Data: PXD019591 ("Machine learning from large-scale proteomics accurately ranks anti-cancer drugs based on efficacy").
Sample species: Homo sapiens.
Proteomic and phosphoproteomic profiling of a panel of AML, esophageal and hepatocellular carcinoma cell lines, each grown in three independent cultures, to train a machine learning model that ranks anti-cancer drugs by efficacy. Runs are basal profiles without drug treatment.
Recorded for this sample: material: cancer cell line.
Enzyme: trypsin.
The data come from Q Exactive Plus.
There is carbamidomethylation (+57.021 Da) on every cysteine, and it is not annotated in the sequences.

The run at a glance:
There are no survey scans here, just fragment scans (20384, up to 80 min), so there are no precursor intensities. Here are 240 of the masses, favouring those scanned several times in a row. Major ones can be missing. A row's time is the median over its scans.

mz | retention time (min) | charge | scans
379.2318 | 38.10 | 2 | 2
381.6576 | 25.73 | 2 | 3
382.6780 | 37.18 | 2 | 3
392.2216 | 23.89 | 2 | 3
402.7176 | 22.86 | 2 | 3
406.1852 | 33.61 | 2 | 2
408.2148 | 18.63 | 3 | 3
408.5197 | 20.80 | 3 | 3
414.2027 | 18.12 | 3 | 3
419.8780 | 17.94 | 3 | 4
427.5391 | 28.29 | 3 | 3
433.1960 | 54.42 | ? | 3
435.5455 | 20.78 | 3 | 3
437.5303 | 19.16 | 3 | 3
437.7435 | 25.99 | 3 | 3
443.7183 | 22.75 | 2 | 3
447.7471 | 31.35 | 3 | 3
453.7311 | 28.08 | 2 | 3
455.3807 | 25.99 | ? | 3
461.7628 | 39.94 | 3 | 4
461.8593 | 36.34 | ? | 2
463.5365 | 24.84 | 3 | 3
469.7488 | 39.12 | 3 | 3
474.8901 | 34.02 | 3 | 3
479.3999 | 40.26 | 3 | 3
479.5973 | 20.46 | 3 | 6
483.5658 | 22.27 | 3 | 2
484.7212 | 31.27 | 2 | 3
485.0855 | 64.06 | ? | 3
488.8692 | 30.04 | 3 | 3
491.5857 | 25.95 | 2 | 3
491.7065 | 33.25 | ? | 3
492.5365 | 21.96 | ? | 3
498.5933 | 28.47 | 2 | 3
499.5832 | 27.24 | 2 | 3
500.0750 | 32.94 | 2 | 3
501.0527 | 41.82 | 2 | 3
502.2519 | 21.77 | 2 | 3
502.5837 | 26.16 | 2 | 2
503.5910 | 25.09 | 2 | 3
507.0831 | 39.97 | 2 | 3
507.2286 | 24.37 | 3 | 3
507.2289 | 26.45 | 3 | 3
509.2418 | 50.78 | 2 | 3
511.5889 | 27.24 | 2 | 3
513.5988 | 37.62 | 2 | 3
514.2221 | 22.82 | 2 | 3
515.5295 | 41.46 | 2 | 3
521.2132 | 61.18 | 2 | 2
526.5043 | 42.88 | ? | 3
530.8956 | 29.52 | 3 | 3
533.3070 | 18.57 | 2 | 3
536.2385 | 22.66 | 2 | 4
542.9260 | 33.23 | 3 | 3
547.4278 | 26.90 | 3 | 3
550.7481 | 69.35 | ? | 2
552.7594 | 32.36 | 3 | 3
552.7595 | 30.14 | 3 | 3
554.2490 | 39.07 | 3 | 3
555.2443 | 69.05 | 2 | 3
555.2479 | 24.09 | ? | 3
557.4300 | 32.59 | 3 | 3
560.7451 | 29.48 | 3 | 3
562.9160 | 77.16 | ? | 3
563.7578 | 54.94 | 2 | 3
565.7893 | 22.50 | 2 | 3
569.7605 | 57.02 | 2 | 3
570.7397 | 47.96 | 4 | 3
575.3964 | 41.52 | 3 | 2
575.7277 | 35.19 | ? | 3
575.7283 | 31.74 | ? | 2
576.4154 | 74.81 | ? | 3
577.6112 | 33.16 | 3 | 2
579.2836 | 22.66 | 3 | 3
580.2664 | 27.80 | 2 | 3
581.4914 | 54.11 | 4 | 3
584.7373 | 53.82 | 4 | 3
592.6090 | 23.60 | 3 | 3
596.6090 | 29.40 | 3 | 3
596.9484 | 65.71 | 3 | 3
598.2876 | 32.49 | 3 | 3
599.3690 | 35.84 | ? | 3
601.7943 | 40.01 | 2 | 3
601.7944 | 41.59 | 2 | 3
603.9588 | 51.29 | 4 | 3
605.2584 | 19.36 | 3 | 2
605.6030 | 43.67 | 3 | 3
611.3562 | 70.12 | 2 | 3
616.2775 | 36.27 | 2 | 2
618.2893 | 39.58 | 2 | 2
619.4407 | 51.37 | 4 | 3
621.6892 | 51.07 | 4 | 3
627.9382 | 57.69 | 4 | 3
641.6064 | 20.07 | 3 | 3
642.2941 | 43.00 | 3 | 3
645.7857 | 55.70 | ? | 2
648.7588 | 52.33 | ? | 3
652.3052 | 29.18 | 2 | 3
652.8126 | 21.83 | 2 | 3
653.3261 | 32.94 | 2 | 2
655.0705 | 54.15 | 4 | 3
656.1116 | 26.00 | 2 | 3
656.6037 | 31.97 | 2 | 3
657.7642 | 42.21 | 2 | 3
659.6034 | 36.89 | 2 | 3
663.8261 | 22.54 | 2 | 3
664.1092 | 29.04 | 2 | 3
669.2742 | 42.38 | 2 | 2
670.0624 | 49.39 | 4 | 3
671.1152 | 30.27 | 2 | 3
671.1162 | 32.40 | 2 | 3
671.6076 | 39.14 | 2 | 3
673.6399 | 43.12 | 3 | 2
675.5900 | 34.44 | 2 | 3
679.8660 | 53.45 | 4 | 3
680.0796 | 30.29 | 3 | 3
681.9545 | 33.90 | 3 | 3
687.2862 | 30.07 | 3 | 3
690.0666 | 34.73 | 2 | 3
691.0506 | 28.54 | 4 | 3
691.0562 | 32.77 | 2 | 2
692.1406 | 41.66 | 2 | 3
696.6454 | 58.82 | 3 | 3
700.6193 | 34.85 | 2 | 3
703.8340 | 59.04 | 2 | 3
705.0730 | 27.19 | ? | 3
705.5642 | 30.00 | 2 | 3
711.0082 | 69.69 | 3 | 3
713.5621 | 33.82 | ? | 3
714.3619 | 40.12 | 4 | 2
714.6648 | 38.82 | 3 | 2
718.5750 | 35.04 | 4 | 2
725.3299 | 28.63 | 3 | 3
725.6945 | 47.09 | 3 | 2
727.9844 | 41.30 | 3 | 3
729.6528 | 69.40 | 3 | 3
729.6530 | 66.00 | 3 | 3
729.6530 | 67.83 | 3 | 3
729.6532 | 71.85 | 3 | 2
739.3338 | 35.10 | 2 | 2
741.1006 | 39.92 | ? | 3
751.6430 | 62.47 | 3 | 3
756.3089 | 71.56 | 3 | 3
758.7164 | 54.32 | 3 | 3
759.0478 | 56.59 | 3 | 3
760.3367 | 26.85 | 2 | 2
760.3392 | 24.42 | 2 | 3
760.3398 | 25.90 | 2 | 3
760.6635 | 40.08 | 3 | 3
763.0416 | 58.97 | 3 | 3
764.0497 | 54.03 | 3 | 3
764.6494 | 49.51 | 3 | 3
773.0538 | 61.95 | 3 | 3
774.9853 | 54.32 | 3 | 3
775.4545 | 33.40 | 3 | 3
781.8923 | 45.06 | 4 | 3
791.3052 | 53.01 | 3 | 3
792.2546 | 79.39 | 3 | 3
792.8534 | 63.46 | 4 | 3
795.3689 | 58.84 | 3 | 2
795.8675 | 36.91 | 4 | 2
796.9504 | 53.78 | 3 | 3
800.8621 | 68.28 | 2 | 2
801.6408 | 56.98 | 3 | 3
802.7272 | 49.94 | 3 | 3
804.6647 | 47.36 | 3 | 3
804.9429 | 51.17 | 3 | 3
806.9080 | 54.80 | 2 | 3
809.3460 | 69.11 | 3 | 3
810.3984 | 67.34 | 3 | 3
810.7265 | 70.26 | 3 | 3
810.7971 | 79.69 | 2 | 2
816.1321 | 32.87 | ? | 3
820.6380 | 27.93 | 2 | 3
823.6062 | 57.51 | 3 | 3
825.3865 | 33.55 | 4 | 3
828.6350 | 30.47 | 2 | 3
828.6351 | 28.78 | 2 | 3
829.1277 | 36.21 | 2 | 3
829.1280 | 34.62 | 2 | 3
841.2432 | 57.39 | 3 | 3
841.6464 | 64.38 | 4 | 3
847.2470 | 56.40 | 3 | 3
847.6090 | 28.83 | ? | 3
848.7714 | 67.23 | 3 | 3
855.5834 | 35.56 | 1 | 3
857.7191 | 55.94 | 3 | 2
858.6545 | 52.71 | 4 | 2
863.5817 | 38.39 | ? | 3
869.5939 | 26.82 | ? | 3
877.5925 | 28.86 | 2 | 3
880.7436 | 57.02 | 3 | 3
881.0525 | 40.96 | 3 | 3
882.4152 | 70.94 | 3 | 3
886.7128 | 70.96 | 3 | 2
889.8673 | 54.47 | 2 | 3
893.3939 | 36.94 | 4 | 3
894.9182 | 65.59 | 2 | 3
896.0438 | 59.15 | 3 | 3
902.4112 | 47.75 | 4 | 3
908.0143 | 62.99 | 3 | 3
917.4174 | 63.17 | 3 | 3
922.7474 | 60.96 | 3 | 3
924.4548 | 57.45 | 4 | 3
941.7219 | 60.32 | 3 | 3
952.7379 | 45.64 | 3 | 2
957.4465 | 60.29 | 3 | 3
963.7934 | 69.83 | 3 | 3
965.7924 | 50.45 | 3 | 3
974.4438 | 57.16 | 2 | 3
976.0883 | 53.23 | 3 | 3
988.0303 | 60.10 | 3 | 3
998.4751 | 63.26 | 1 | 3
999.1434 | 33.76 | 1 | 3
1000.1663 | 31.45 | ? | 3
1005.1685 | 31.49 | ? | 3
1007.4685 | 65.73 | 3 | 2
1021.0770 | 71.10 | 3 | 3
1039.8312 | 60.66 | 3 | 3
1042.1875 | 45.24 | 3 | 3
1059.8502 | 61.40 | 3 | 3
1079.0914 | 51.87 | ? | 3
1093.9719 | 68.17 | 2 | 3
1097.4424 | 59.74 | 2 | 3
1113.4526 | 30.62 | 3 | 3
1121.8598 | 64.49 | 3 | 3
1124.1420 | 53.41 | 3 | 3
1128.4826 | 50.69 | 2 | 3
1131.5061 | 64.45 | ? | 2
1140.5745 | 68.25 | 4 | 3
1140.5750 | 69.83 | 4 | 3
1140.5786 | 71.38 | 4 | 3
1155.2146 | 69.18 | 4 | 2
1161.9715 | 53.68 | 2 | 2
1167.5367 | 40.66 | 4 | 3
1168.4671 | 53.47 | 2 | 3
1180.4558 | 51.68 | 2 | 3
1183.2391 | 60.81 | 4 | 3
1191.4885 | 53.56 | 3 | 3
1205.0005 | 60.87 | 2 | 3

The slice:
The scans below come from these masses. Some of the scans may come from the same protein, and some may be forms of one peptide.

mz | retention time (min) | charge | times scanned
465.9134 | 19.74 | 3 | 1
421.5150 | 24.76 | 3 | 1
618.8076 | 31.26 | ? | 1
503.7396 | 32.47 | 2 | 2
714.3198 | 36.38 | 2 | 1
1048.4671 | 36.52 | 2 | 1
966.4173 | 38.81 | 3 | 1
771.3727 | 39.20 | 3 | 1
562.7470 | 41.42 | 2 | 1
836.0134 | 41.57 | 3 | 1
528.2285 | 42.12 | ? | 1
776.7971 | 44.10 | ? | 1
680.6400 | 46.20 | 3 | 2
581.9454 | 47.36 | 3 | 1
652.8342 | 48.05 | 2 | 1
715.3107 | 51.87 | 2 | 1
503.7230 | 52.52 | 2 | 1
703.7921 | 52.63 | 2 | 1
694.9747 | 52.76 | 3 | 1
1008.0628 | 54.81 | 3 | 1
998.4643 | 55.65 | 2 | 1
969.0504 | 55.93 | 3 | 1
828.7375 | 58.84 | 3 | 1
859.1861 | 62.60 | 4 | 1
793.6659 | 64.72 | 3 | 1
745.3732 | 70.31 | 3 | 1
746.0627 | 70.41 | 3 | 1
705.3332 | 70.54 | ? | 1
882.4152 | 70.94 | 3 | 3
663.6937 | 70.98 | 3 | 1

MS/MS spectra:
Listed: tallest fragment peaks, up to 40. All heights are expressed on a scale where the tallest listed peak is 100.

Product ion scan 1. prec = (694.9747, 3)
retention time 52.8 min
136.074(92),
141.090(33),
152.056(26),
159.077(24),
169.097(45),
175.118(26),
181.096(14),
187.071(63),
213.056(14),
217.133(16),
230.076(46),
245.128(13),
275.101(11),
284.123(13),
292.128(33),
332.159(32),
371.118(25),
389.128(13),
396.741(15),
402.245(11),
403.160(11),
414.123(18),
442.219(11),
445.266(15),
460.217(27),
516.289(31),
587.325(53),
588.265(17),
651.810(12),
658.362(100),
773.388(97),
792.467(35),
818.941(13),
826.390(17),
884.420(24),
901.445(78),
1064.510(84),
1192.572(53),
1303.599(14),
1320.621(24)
Matches: {"[Carbamyl]-GESDPAYQQYQDAANNLR": "weak"}
Source protein: Protein disulfide-isomerase A4 (PDIA4, P13667), if the peptide is right
Fragment assignments: 658.362: y6; 773.388: y7; 136.074: Y immonium; 1064.510: y9; 901.445: y8; 187.071: internal DA; 1192.572: y10; 587.325: y5; 230.076: b2; 169.097: internal PA; 292.128: internal YQ; 332.159: internal PAY; 516.289: y4; 460.217: internal PAYQ; 175.118: y1; 884.420: y8-NH3; 159.077: internal DA-CO; 1320.621: y11; 414.123: b4-H2O; 826.390: y14++; 1303.599: y11-NH3; 284.123: internal DPA; 651.810: y11-H2O++; 402.245: y3; 442.219: y8-H2O++

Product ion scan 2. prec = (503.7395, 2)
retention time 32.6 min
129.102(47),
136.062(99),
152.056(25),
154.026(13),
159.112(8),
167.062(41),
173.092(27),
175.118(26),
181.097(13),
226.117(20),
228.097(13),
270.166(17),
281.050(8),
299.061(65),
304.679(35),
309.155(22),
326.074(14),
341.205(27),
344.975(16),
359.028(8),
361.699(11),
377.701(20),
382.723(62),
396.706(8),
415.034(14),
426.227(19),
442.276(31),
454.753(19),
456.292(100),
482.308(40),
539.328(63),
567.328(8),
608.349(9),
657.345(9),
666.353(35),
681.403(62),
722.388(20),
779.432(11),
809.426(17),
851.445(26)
Matches: {"SGT[Phospho]PQPALR": "weak"}
Source protein: Pleckstrin homology-like domain family B member 2 (PHLDB2, Q86SQ0), if the peptide is right
Fragment assignments: 456.292: y4; 681.403: y6; 382.723: y7-H3PO4++; 341.205: y6++; 175.118: y1; 454.753: prec-H3PO4++; 326.074: b3; 228.097: b3-H3PO4; 567.328: y5-NH3

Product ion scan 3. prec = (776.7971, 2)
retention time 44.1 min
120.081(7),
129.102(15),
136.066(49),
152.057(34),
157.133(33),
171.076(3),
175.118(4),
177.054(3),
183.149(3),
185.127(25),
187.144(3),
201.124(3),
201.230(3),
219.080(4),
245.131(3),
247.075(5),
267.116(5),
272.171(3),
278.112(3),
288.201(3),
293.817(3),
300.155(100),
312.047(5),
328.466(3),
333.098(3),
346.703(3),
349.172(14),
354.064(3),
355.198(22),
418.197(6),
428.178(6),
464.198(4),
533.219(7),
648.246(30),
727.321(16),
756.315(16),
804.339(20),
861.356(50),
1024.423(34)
Matches: {"LADMYGGVDS[Phospho]DKDS": "strong"}
Source protein: Cadherin-6 (CDH6, P55285)
Fragment assignments: 300.155: b3; 861.356: y9-H3PO4; 1024.423: y10-H3PO4; 157.133: a2; 648.246: y6-H3PO4; 185.127: b2; 804.339: y8-H3PO4; 349.172: y3; 533.219: y5-H3PO4; 247.075: internal DM; 219.080: internal DM-CO; 464.198: y4; 278.112: internal YGG

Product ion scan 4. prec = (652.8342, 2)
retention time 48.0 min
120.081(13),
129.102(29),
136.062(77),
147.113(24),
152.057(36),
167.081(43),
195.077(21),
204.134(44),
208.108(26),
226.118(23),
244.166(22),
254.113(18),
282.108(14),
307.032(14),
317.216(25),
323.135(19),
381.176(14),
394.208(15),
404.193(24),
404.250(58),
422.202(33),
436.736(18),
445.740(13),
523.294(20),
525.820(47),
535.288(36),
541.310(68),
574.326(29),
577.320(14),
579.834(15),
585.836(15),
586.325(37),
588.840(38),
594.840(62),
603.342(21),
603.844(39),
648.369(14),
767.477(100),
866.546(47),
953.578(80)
Matches: {"SS[Phospho]PSVLIHSLGK": "moderate", "S[Phospho]SPSVLIHSLGK": "very weak"}
The site of the modification is ambiguous.
Source protein: Ankycorbin (RAI14, Q9P0K7)
Fragment assignments, assuming the first: 767.477: y7; 953.578: y9; 541.310: y5; 404.250: y4; 525.820: y10++; 866.546: y8; 204.134: y2; 603.844: prec-H3PO4++; 129.102: y1-H2O; 317.216: y3; 147.113: y1; 523.294: y5-H2O; 254.113: b3-H3PO4; 445.740: b9-H3PO4++

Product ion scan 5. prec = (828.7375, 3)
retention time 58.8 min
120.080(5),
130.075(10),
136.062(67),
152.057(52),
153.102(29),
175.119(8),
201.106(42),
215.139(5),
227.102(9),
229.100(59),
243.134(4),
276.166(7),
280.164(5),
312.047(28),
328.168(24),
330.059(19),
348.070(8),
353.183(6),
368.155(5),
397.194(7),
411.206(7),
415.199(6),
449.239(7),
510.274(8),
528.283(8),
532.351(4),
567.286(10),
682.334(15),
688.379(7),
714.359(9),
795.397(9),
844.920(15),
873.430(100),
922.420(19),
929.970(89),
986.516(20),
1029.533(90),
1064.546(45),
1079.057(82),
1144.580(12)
Matches: {"PMVSLLGSGRPTGS[Phospho]PLSAEFSGTR": "moderate", "PMVSLLGSGRPT[Phospho]GSPLSAEFSGTR": "very weak"}
The site of the modification is ambiguous.
Source protein: Tensin-3 (TNS3, Q68CZ2)
Fragment assignments, assuming the first: 873.430: y18-H3PO4++; 929.970: y19-H3PO4++; 229.100: b2; 201.106: a2; 328.168: b3; 986.516: y20-H3PO4++; 922.420: y18++; 844.920: y17-H3PO4++; 130.075: y2-NH3++; 567.286: y5; 175.119: y1; 510.274: b5-H2O; 528.283: b5; 276.166: y2; 397.194: b4-H2O; 415.199: b4; 120.080: F immonium

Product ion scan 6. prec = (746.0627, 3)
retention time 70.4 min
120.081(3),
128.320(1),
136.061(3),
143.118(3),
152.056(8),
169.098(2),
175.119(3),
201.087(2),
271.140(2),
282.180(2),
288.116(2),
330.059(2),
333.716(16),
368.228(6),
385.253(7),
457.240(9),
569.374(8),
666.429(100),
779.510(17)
Matches: {"VAAQSPPS[Phospho]PASAEALLPALPLR": "moderate", "VAAQSPPSPAS[Phospho]AEALLPALPLR": "very weak"}
The site of the modification is ambiguous.
Source protein: Centrosomal protein of 170 kDa protein B (CEP170B, Q9Y4F5)
Fragment assignments, assuming the first: 666.429: y6; 779.510: y7; 333.716: y6++; 457.240: b5; 569.374: y5; 385.253: y3; 368.228: y3-NH3; 143.118: a2; 175.119: y1; 201.087: internal AE; 169.098: internal PA; 271.140: internal AAQ; 282.180: internal LPA; 288.116: internal SAE

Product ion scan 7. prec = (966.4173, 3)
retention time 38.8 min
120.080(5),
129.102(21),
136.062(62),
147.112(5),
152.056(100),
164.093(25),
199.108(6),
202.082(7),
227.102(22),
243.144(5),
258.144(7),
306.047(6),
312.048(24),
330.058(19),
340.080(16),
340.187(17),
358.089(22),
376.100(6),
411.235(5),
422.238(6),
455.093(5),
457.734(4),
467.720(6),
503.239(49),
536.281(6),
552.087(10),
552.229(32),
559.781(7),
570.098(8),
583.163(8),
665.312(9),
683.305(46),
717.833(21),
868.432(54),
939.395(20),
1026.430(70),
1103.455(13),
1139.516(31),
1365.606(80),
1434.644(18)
Matches: {"KNS[Phospho]VHEQEAINSDPELSNCENFQK": "very strong"}
Source protein: Spindle and kinetochore-associated protein 3 (SKA3, Q8IX90)
Fragment assignments: 1365.606: y11; 1026.430: y8; 503.239: b9-H3PO4++; 683.305: y11++; 552.229: b9++; 1139.516: y9; 227.102: internal PE; 717.833: b13-H3PO4++; 129.102: y1-H2O; 939.395: y7; 1434.644: b13-H3PO4; 340.187: internal PEL; 1103.455: b9; 665.312: y5; 258.144: y2-NH3; 559.781: b10-H3PO4++; 202.082: internal NS; 467.720: b8-H3PO4++; 536.281: y4; 199.108: internal PE-CO; 422.238: y3; 243.144: b2; 147.112: y1; 120.080: F immonium; 411.235: b4-H3PO4

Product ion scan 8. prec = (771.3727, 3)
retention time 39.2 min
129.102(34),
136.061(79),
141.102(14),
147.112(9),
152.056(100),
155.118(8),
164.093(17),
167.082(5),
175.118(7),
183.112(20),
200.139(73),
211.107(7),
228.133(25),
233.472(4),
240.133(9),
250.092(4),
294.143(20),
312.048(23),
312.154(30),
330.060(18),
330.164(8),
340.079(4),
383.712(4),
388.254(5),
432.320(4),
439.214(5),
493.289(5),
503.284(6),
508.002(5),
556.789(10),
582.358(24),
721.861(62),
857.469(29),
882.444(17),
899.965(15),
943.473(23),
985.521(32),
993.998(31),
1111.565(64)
Matches: {"NLTSSSLNDIS[Phospho]DKPEKDQLK": "weak", "NLTSSS[Phospho]LNDISDKPEKDQLK": "very weak", "NLTSS[Phospho]SLNDISDKPEKDQLK": "very weak"}
The site of the modification is ambiguous.
Source protein: Electrogenic sodium bicarbonate cotransporter 1 (SLC4A4, Q9Y6R1)
Fragment assignments, assuming the first: 200.139: a2; 129.102: y1-H2O; 993.998: y18-H3PO4++; 312.154: b3-NH3; 857.469: y7; 228.133: b2; 943.473: y17-H3PO4++; 899.965: y16-H3PO4++; 147.112: y1; 211.107: b2-NH3; 503.284: y4; 388.254: y3; 493.289: y8++

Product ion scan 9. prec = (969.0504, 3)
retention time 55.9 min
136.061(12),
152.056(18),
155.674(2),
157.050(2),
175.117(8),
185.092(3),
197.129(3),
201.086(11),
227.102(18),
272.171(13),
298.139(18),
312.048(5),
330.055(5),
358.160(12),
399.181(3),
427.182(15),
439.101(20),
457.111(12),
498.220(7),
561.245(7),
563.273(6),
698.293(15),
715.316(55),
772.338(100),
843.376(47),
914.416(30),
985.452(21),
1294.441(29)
Matches: unknown

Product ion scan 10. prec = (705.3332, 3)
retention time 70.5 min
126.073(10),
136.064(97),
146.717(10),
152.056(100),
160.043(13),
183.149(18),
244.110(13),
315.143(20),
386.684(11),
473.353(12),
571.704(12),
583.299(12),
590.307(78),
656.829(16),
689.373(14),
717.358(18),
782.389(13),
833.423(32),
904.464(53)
Matches: {"GWAFGSNS[Phospho]LPIAGSVGMGVAR": "weak", "GWAFGS[Phospho]NSLPIAGSVGMGVAR": "very weak"}
The site of the modification is ambiguous.
Source protein: Protein Smaug homolog 2 (SAMD4B, Q5PRF9)
Fragment assignments, assuming the first: 590.307: y6; 904.464: y10; 833.423: y9; 315.143: b3; 689.373: y7; 244.110: b2

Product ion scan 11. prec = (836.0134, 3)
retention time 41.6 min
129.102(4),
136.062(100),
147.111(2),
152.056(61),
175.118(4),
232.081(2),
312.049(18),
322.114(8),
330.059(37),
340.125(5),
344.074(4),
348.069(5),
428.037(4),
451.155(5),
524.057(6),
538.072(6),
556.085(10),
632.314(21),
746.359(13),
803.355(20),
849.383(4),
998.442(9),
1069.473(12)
Matches: {"SDHEELS[Phospho]GSSTNLADHNPSSWR": "very weak", "SDHEELSGSS[Phospho]TNLADHNPSSWR": "very weak", "SDHEELSGS[Phospho]STNLADHNPSSWR": "very weak", "SDHEELSGSST[Phospho]NLADHNPSSWR": "very weak"}
The site of the modification is ambiguous.
Source protein: Homeobox protein Meis2 (MEIS2, O14770)
Fragment assignments, assuming the first: 632.314: y5; 803.355: prec-H3PO4+++; 746.359: y6; 1069.473: y9; 998.442: y8; 322.114: b3-H2O; 340.125: b3; 451.155: b4-H2O; 849.383: y16-H3PO4++; 175.118: y1

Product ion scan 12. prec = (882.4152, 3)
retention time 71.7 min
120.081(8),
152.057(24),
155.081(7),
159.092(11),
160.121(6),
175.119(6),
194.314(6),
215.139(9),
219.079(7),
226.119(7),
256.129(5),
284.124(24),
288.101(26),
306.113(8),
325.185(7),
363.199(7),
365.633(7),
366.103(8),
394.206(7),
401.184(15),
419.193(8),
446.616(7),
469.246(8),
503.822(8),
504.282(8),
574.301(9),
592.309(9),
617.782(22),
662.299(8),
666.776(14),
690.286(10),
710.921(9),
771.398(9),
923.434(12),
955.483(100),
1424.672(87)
Matches: {"SMSLIPTS[Phospho]PQVPGEWPSPEELGAR": "moderate", "SMSLIPT[Phospho]SPQVPGEWPSPEELGAR": "very weak"}
The site of the modification is ambiguous.
Source protein: Protein Smaug homolog 2 (SAMD4B, Q5PRF9)
Fragment assignments, assuming the first: 955.483: y9; 1424.672: y13; 288.101: b3-H2O; 284.124: internal PGE; 401.184: b4-H2O; 159.092: W immonium; 690.286: internal PTS[Phospho]PQV; 771.398: y7; 419.193: b4; 469.246: y9-H2O++; 366.103: internal PTS[Phospho]; 306.113: b3; 219.079: b2; 325.185: internal PQV; 226.119: internal PQ; 155.081: internal PG; 175.119: y1

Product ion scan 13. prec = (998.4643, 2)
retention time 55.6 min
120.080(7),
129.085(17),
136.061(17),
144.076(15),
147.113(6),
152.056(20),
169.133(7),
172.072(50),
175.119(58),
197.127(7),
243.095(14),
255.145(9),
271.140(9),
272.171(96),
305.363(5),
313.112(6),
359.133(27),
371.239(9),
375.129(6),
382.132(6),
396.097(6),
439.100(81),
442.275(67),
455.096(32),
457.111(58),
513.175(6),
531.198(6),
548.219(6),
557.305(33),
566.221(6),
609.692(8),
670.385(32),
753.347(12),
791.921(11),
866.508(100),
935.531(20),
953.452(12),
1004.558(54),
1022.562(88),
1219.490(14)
Matches: {"AGMSSNQSISS[Phospho]PVLDAVPR": "strong"}
Source protein: Serine/arginine repetitive matrix protein 2 (SRRM2, Q9UQ35)
Fragment assignments: 866.508: y8; 272.171: y2; 1022.562: y10-H3PO4; 442.275: y4; 175.119: y1; 557.305: y5; 670.385: y6; 935.531: y9-H3PO4; 255.145: y2-NH3; 371.239: y3; 169.133: internal PV-CO; 197.127: internal PV; 548.219: b6

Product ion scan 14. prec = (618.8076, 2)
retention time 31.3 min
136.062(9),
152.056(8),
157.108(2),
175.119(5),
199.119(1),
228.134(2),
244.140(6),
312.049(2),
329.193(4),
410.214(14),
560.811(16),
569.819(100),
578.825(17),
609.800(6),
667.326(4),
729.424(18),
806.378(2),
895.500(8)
Matches: {"RSPS[Phospho]PLGTSVR": "strong"}
Source protein: Pleckstrin homology-like domain family B member 2 (PHLDB2, Q86SQ0)
Fragment assignments: 569.819: prec-H3PO4++; 729.424: y7; 410.214: b4-H3PO4; 895.500: y9-H3PO4; 244.140: b2; 609.800: prec-H2O++; 175.119: y1; 157.108: y1-H2O

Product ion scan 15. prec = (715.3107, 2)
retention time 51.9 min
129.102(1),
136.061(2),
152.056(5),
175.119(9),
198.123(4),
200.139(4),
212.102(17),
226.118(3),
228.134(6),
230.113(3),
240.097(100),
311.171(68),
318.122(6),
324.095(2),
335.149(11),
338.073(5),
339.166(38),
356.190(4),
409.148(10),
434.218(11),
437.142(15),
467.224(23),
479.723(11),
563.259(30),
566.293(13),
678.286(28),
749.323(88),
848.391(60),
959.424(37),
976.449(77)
Matches: no peptide assigned

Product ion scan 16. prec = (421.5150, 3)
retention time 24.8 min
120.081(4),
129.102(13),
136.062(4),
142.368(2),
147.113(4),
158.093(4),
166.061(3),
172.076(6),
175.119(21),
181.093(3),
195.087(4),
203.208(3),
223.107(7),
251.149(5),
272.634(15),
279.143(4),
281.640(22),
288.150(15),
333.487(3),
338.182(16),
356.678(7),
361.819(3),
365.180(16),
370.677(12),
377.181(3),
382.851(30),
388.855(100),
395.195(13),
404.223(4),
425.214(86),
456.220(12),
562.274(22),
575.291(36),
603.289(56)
Matches: {"RTES[Phospho]FHSYR": "weak", "RT[Phospho]ESFHSYR": "weak"}
The site of the modification is ambiguous.
Source protein: BTB/POZ domain-containing protein KCTD3 (KCTD3, Q9Y597)
Fragment assignments, assuming the first: 388.855: prec-H3PO4+++; 425.214: y3; 603.289: b5-H3PO4; 281.640: y4++; 562.274: y4; 175.119: y1; 338.182: y2; 272.634: y4-H2O++; 456.220: b4-H3PO4; 370.677: b6-H3PO4++; 120.081: F immonium; 158.093: y1-NH3

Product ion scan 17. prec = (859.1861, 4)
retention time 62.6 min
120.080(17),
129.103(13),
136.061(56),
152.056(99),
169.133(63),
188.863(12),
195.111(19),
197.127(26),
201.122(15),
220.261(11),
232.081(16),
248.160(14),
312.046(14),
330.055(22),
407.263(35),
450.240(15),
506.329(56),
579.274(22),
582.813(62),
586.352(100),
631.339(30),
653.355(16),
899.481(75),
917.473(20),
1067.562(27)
Matches: {"VPPVLPAPLTPHGTS[Phospho]PVGPPT[Phospho]PPPAPTDPQLTK": "very weak", "VPPVLPAPLT[Phospho]PHGTS[Phospho]PVGPPTPPPAPTDPQLTK": "very weak", "VPPVLPAPLT[Phospho]PHGTSPVGPPT[Phospho]PPPAPTDPQLTK": "very weak", "VPPVLPAPLTPHGT[Phospho]S[Phospho]PVGPPTPPPAPTDPQLTK": "very weak"}
The site of the modification is ambiguous.
Source protein: Centrosomal protein of 170 kDa protein B (CEP170B, Q9Y4F5), if the peptide is right
Fragment assignments, assuming the first: 586.352: y5; 899.481: y8; 169.133: a2; 582.813: y11++; 506.329: b5; 407.263: internal PPVL; 631.339: y12++; 1067.562: y10; 197.127: b2; 579.274: internal PPAPTD; 195.111: internal PP; 450.240: y8++; 248.160: y2; 129.103: y1-H2O

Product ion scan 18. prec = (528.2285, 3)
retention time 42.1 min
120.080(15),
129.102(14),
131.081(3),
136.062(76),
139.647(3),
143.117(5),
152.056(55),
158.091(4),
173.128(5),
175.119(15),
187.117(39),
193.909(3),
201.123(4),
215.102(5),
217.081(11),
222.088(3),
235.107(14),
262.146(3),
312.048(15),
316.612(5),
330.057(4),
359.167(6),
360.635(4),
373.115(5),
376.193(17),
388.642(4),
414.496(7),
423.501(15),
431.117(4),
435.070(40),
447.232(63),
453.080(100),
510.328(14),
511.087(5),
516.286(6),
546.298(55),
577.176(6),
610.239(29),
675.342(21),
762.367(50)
Matches: {"TGS[Phospho]HNMLSEVANSR": "moderate", "T[Phospho]GSHNMLSEVANSR": "very weak"}
The site of the modification is ambiguous.
Source protein: Protein phosphatase 1 regulatory subunit 12B (PPP1R12B, O60237)
Fragment assignments, assuming the first: 447.232: y4; 546.298: y5; 762.367: y7; 610.239: b6-H3PO4; 675.342: y6; 376.193: y3; 175.119: y1; 577.176: b5; 359.167: y3-NH3; 158.091: y1-NH3; 131.081: a2

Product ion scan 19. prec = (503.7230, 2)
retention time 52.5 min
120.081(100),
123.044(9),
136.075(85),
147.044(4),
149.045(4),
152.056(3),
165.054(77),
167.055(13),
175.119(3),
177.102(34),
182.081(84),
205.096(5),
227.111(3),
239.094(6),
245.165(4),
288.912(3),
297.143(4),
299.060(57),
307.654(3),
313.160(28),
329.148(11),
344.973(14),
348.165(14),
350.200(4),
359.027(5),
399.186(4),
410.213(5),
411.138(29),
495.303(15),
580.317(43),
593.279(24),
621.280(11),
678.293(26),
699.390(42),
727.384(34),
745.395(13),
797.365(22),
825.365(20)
Matches: {"SRS[Phospho]PLGFY": "strong", "S[Phospho]RSPLGFY": "very weak"}
The site of the modification is ambiguous.
Source protein: RNA-binding protein 12B (RBM12B, Q8IXT5)
Fragment assignments, assuming the first: 120.081: F immonium; 136.075: Y immonium; 182.081: y1; 580.317: b6-H3PO4; 727.384: b7-H3PO4; 177.102: internal GF-CO; 411.138: b3; 313.160: b3-H3PO4; 678.293: b6; 593.279: a5; 797.365: a7; 825.365: b7; 621.280: b5; 329.148: y2; 205.096: internal GF; 410.213: b4-H3PO4; 227.111: b2-NH3

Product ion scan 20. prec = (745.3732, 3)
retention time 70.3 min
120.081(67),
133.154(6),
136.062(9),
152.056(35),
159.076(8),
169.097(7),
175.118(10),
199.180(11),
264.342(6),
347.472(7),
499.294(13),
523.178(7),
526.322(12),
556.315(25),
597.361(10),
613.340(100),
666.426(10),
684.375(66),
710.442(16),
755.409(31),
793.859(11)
Matches: {"LLGLELALSSDAES[Phospho]AAGGPAGVR": "weak", "LLGLELALSS[Phospho]DAESAAGGPAGVR": "very weak", "LLGLELALS[Phospho]SDAESAAGGPAGVR": "very weak"}
The site of the modification is ambiguous.
Source protein: Microtubule cross-linking factor 2 (MTCL2, O94964)
Fragment assignments, assuming the first: 613.340: y7; 684.375: y8; 755.409: y9; 556.315: y6; 710.442: b7; 499.294: y5; 526.322: b5; 199.180: a2; 175.118: y1; 169.097: internal PA

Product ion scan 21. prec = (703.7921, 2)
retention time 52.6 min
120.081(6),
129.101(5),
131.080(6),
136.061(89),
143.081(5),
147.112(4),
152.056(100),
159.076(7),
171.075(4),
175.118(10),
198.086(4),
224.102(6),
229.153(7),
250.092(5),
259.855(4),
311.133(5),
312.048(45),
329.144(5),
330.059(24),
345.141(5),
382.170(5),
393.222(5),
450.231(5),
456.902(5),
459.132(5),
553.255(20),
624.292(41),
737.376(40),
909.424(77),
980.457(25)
Matches: {"SAS[Phospho]TAGDIACAFR": "moderate", "SAST[Phospho]AGDIACAFR": "very weak", "S[Phospho]ASTAGDIACAFR": "very weak"}
The site of the modification is ambiguous.
Source protein: SLIT-ROBO Rho GTPase-activating protein 2 (SRGAP2, O75044)
Fragment assignments, assuming the first: 909.424: y8; 624.292: y5; 737.376: y6; 980.457: y9; 553.255: y4; 175.118: y1; 159.076: b2; 131.080: a2; 120.081: F immonium; 393.222: y3; 329.144: b4-H3PO4; 345.141: internal TAGD

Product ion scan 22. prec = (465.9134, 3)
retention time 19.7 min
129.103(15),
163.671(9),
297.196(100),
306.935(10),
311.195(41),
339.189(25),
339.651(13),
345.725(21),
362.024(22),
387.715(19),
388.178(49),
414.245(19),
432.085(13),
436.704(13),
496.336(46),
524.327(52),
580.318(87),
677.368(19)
Matches: {"RKPAAPPPS[Phospho]PAAR": "strong"}
Source protein: Centrosomal protein of 170 kDa protein B (CEP170B, Q9Y4F5)
Fragment assignments: 580.318: y6-H3PO4; 524.327: b5; 388.178: y7++; 496.336: a5; 311.195: b6++; 339.189: y7-H3PO4++; 414.245: y4; 387.715: y8-H3PO4++; 677.368: y7-H3PO4; 339.651: y6++; 436.704: y8++

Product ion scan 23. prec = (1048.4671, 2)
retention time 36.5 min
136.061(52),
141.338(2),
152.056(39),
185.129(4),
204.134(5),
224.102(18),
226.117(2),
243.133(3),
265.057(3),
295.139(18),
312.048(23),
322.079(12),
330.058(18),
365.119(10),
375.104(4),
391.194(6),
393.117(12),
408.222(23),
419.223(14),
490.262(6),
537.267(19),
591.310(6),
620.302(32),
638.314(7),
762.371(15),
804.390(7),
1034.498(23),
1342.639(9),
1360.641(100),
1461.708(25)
Matches: {"S[Phospho]PGALETPSAAGSQGNTASQGK": "very strong"}
Source protein: PALM2-AKAP2 fusion protein (PALM2AKAP2, Q9Y2D5)
Fragment assignments: 1360.641: y15; 1461.708: y16; 408.222: b5-H3PO4; 1034.498: y11; 537.267: b6-H3PO4; 224.102: b3-H3PO4; 295.139: b4-H3PO4; 762.371: y8; 419.223: y4; 322.079: b3; 393.117: b4; 365.119: a4; 1342.639: y15-H2O; 638.314: b7-H3PO4; 591.310: y6; 490.262: y5; 204.134: y2; 185.129: internal AL; 375.104: b4-H2O; 243.133: internal LE; 265.057: b2; 226.117: internal PGA

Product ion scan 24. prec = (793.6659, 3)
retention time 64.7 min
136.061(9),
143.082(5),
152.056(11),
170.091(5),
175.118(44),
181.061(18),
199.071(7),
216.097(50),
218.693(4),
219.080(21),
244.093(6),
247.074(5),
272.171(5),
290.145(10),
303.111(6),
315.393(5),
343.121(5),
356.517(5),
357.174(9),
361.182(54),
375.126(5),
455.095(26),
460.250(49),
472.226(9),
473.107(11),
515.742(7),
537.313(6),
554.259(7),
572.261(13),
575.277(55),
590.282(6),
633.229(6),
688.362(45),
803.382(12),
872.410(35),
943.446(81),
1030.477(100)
Matches: {"SQSSSLLDMGNMSAS[Phospho]DLDVADR": "very strong"}
Source protein: Isoform 2 of Exocyst complex component 1 (EXOC1, Q9NV70-2) (or a close relative)
Fragment assignments: 1030.477: y10-H3PO4; 943.446: y9-H3PO4; 575.277: y5; 361.182: y3; 216.097: b2; 460.250: y4; 688.362: y6; 175.118: y1; 872.410: y8-H3PO4; 219.080: internal MS; 572.261: b6-H2O; 803.382: y7; 290.145: y2; 472.226: y9-H3PO4++; 199.071: b2-NH3; 515.742: y10-H3PO4++; 590.282: b6; 303.111: internal MGN; 247.074: internal DM

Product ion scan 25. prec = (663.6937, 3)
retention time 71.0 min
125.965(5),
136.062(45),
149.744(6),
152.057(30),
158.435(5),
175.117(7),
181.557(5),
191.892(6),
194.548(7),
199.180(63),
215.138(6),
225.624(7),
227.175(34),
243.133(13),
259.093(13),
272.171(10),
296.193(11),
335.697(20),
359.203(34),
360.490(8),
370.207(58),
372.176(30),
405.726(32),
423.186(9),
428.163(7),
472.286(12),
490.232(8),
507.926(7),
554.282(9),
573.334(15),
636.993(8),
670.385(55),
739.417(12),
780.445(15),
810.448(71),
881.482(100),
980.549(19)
Matches: {"IIIEELSLVAAS[Phospho]PTLSPR": "very strong"}
Source protein: Serine/threonine-protein kinase N2 (PKN2, Q16513)
Fragment assignments: 881.482: y9-H3PO4; 810.448: y8-H3PO4; 199.180: a2; 370.207: y7-H3PO4++; 670.385: y6; 359.203: y3; 227.175: b2; 405.726: y8-H3PO4++; 372.176: internal IEE; 335.697: y6++; 980.549: y10-H3PO4; 780.445: b7-H2O; 573.334: y5; 243.133: internal IE; 259.093: internal EE; 472.286: y4; 272.171: y2; 490.232: y9++; 175.117: y1; 215.138: internal TL

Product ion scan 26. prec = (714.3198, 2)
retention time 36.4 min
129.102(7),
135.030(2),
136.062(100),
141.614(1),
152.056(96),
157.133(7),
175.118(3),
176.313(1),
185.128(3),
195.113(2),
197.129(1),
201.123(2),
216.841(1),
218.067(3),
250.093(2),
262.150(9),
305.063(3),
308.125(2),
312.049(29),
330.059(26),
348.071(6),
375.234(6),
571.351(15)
Matches: {"IAGGGSSCS[Phospho]PVLSR": "weak", "IAGGGS[Phospho]SCSPVLSR": "very weak", "IAGGGSS[Phospho]CSPVLSR": "very weak"}
The site of the modification is ambiguous.
Source protein: Huntingtin (HTT, P42858)
Fragment assignments, assuming the first: 571.351: y5; 262.150: y2; 157.133: a2; 375.234: y3; 175.118: y1; 185.128: b2

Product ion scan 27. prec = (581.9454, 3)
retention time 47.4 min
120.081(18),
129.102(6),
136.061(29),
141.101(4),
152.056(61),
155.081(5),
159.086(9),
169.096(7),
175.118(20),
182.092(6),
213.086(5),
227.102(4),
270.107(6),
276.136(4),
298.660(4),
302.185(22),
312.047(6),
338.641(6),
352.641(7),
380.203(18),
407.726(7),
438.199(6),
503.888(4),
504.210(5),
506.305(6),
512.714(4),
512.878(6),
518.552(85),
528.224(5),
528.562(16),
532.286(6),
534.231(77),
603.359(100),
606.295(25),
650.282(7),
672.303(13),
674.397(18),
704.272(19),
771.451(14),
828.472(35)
Matches: {"PGRS[Phospho]PEPDGPAPAFLR": "very strong"}
Source protein: Centrosomal protein of 170 kDa protein B (CEP170B, Q9Y4F5)
Fragment assignments: 603.359: y5; 828.472: y8; 606.295: b6-H3PO4; 302.185: y5++; 175.118: y1; 704.272: b6; 120.081: F immonium; 674.397: y6; 380.203: b4-H3PO4; 771.451: y7; 352.641: b6++; 169.096: internal PA; 270.107: internal PDG; 506.305: y4; 438.199: b9-H3PO4++; 213.086: internal PD; 155.081: b2; 227.102: internal PE; 141.101: internal PA-CO

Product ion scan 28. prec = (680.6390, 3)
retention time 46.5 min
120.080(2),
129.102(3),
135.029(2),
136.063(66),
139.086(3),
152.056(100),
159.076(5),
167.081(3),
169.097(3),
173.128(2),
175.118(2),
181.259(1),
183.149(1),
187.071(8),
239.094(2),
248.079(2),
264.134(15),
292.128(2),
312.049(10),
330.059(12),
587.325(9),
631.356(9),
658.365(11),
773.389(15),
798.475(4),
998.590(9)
Matches: {"GESDPAYQQYQDAANNLR": "strong"}
Source protein: Protein disulfide-isomerase A4 (PDIA4, P13667)
Fragment assignments: 773.389: y7; 658.365: y6; 587.325: y5; 187.071: b2; 159.076: a2; 175.118: y1

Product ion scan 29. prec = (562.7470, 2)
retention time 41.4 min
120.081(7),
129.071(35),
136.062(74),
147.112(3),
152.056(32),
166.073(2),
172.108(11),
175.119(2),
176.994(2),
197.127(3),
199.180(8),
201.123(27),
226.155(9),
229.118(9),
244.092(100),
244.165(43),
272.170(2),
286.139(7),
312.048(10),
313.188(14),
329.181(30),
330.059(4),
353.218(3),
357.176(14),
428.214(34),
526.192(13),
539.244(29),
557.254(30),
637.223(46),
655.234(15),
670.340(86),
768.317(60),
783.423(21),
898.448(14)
Matches: {"AGDLLEDS[Phospho]PK": "very strong"}
Source protein: Hepatoma-derived growth factor (HDGF, P51858)
Fragment assignments: 244.092: b3; 670.340: y6-H3PO4; 768.317: y6; 637.223: y5-H2O; 244.165: y2; 428.214: y4-H3PO4; 557.254: y5-H3PO4; 329.181: a4; 201.123: internal DL-CO; 783.423: y7-H3PO4; 655.234: y5; 898.448: y8-H3PO4; 313.188: y3-H3PO4; 357.176: b4; 526.192: y4; 226.155: y2-H2O; 229.118: internal DL; 286.139: internal GDL; 147.112: y1

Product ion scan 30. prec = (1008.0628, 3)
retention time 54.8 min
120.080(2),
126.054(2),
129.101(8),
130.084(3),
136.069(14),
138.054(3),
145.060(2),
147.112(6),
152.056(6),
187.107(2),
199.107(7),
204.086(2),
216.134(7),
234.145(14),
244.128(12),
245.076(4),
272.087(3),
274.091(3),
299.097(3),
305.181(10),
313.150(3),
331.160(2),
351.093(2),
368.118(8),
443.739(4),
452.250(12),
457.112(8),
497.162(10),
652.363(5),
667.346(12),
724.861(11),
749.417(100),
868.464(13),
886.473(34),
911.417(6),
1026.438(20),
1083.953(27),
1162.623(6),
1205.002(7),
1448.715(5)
Matches: {"SGVSS[Phospho]DNEDDDDEEDGNYLHPSLFASK": "strong", "SGVS[Phospho]SDNEDDDDEEDGNYLHPSLFASK": "very weak"}
The site of the modification is ambiguous.
Source protein: Splicing factor, suppressor of white-apricot homolog (SFSWAP, Q12872)
Fragment assignments, assuming the first: 749.417: y7; 886.473: y8; 1083.953: y19++; 1026.438: y18++; 234.145: y2; 868.464: y8-H2O; 244.128: b3; 667.346: y12++; 452.250: y4; 724.861: y13++; 305.181: y3; 129.101: y1-H2O; 216.134: a3; 147.112: y1; 1162.623: y10; 911.417: y16++; 652.363: y6; 1448.715: y13; 443.739: y8++; 245.076: internal ED; 313.150: b4-H2O; 130.084: y1-NH3; 120.080: F immonium; 331.160: b4; 187.107: internal VS; 145.060: b2

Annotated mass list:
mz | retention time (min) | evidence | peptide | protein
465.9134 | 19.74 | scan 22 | RKPAAPPPS[Phospho]PAAR | CEP170B
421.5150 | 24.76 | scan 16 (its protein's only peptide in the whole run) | RTES[Phospho]FHSYR (site uncertain) | KCTD3 (rests on one peptide)
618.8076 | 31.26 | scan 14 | RSPS[Phospho]PLGTSVR | PHLDB2
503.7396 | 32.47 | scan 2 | SGT[Phospho]PQPALR (only a guess) | PHLDB2, if the peptide is right
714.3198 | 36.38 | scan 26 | IAGGGSSCS[Phospho]PVLSR (site uncertain) | HTT
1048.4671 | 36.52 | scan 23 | S[Phospho]PGALETPSAAGSQGNTASQGK | PALM2AKAP2
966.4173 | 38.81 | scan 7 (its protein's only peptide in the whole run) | KNS[Phospho]VHEQEAINSDPELSNCENFQK | SKA3 (rests on one peptide)
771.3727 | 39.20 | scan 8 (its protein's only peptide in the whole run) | NLTSSSLNDIS[Phospho]DKPEKDQLK (site uncertain) | SLC4A4 (rests on one peptide)
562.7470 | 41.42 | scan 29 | AGDLLEDS[Phospho]PK | HDGF
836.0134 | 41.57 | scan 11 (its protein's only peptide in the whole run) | SDHEELS[Phospho]GSSTNLADHNPSSWR (site uncertain) | MEIS2 (rests on one peptide)
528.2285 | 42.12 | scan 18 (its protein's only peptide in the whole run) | TGS[Phospho]HNMLSEVANSR (site uncertain) | PPP1R12B (rests on one peptide)
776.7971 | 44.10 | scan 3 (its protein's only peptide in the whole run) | LADMYGGVDS[Phospho]DKDS | CDH6 (rests on one peptide)
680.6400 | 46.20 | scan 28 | GESDPAYQQYQDAANNLR | PDIA4
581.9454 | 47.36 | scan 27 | PGRS[Phospho]PEPDGPAPAFLR | CEP170B
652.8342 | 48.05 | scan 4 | SS[Phospho]PSVLIHSLGK (site uncertain) | RAI14
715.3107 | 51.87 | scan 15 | no label | -
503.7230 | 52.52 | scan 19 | SRS[Phospho]PLGFY (site uncertain) | RBM12B
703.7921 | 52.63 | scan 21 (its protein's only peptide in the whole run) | SAS[Phospho]TAGDIACAFR (site uncertain) | SRGAP2 (rests on one peptide)
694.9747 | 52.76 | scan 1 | [Carbamyl]-GESDPAYQQYQDAANNLR (only a guess) | PDIA4, if the peptide is right
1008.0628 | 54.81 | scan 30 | SGVSS[Phospho]DNEDDDDEEDGNYLHPSLFASK (site uncertain) | SFSWAP
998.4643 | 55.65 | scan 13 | AGMSSNQSISS[Phospho]PVLDAVPR | SRRM2
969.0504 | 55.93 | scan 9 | no label | -
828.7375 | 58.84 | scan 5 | PMVSLLGSGRPTGS[Phospho]PLSAEFSGTR (site uncertain) | TNS3
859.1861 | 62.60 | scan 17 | VPPVLPAPLTPHGTS[Phospho]PVGPPT[Phospho]PPPAPTDPQLTK (only a guess) | CEP170B, if the peptide is right
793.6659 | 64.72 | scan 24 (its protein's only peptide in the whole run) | SQSSSLLDMGNMSAS[Phospho]DLDVADR | EXOC1 (or a close relative) (rests on one peptide)
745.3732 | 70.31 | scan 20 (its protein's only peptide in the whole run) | LLGLELALSSDAES[Phospho]AAGGPAGVR (site uncertain) | MTCL2 (rests on one peptide)
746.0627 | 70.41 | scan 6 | VAAQSPPS[Phospho]PASAEALLPALPLR (site uncertain) | CEP170B
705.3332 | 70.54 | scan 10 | GWAFGSNS[Phospho]LPIAGSVGMGVAR (site uncertain) | SAMD4B
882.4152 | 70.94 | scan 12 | SMSLIPTS[Phospho]PQVPGEWPSPEELGAR (site uncertain) | SAMD4B
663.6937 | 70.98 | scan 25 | IIIEELSLVAAS[Phospho]PTLSPR | PKN2

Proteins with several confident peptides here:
- Scans 6, 22 and 27: 3 peptides of Centrosomal protein of 170 kDa protein B (CEP170B, Q9Y4F5). These scans cover residues 850-865, 1080-1092 and 1541-1562 of its 1589 residues. Scan 17 may belong here too.
- Scans 10 and 12: 2 peptides of Protein Smaug homolog 2 (SAMD4B, Q5PRF9). These scans cover residues 236-259 and 550-570 of its 694 residues.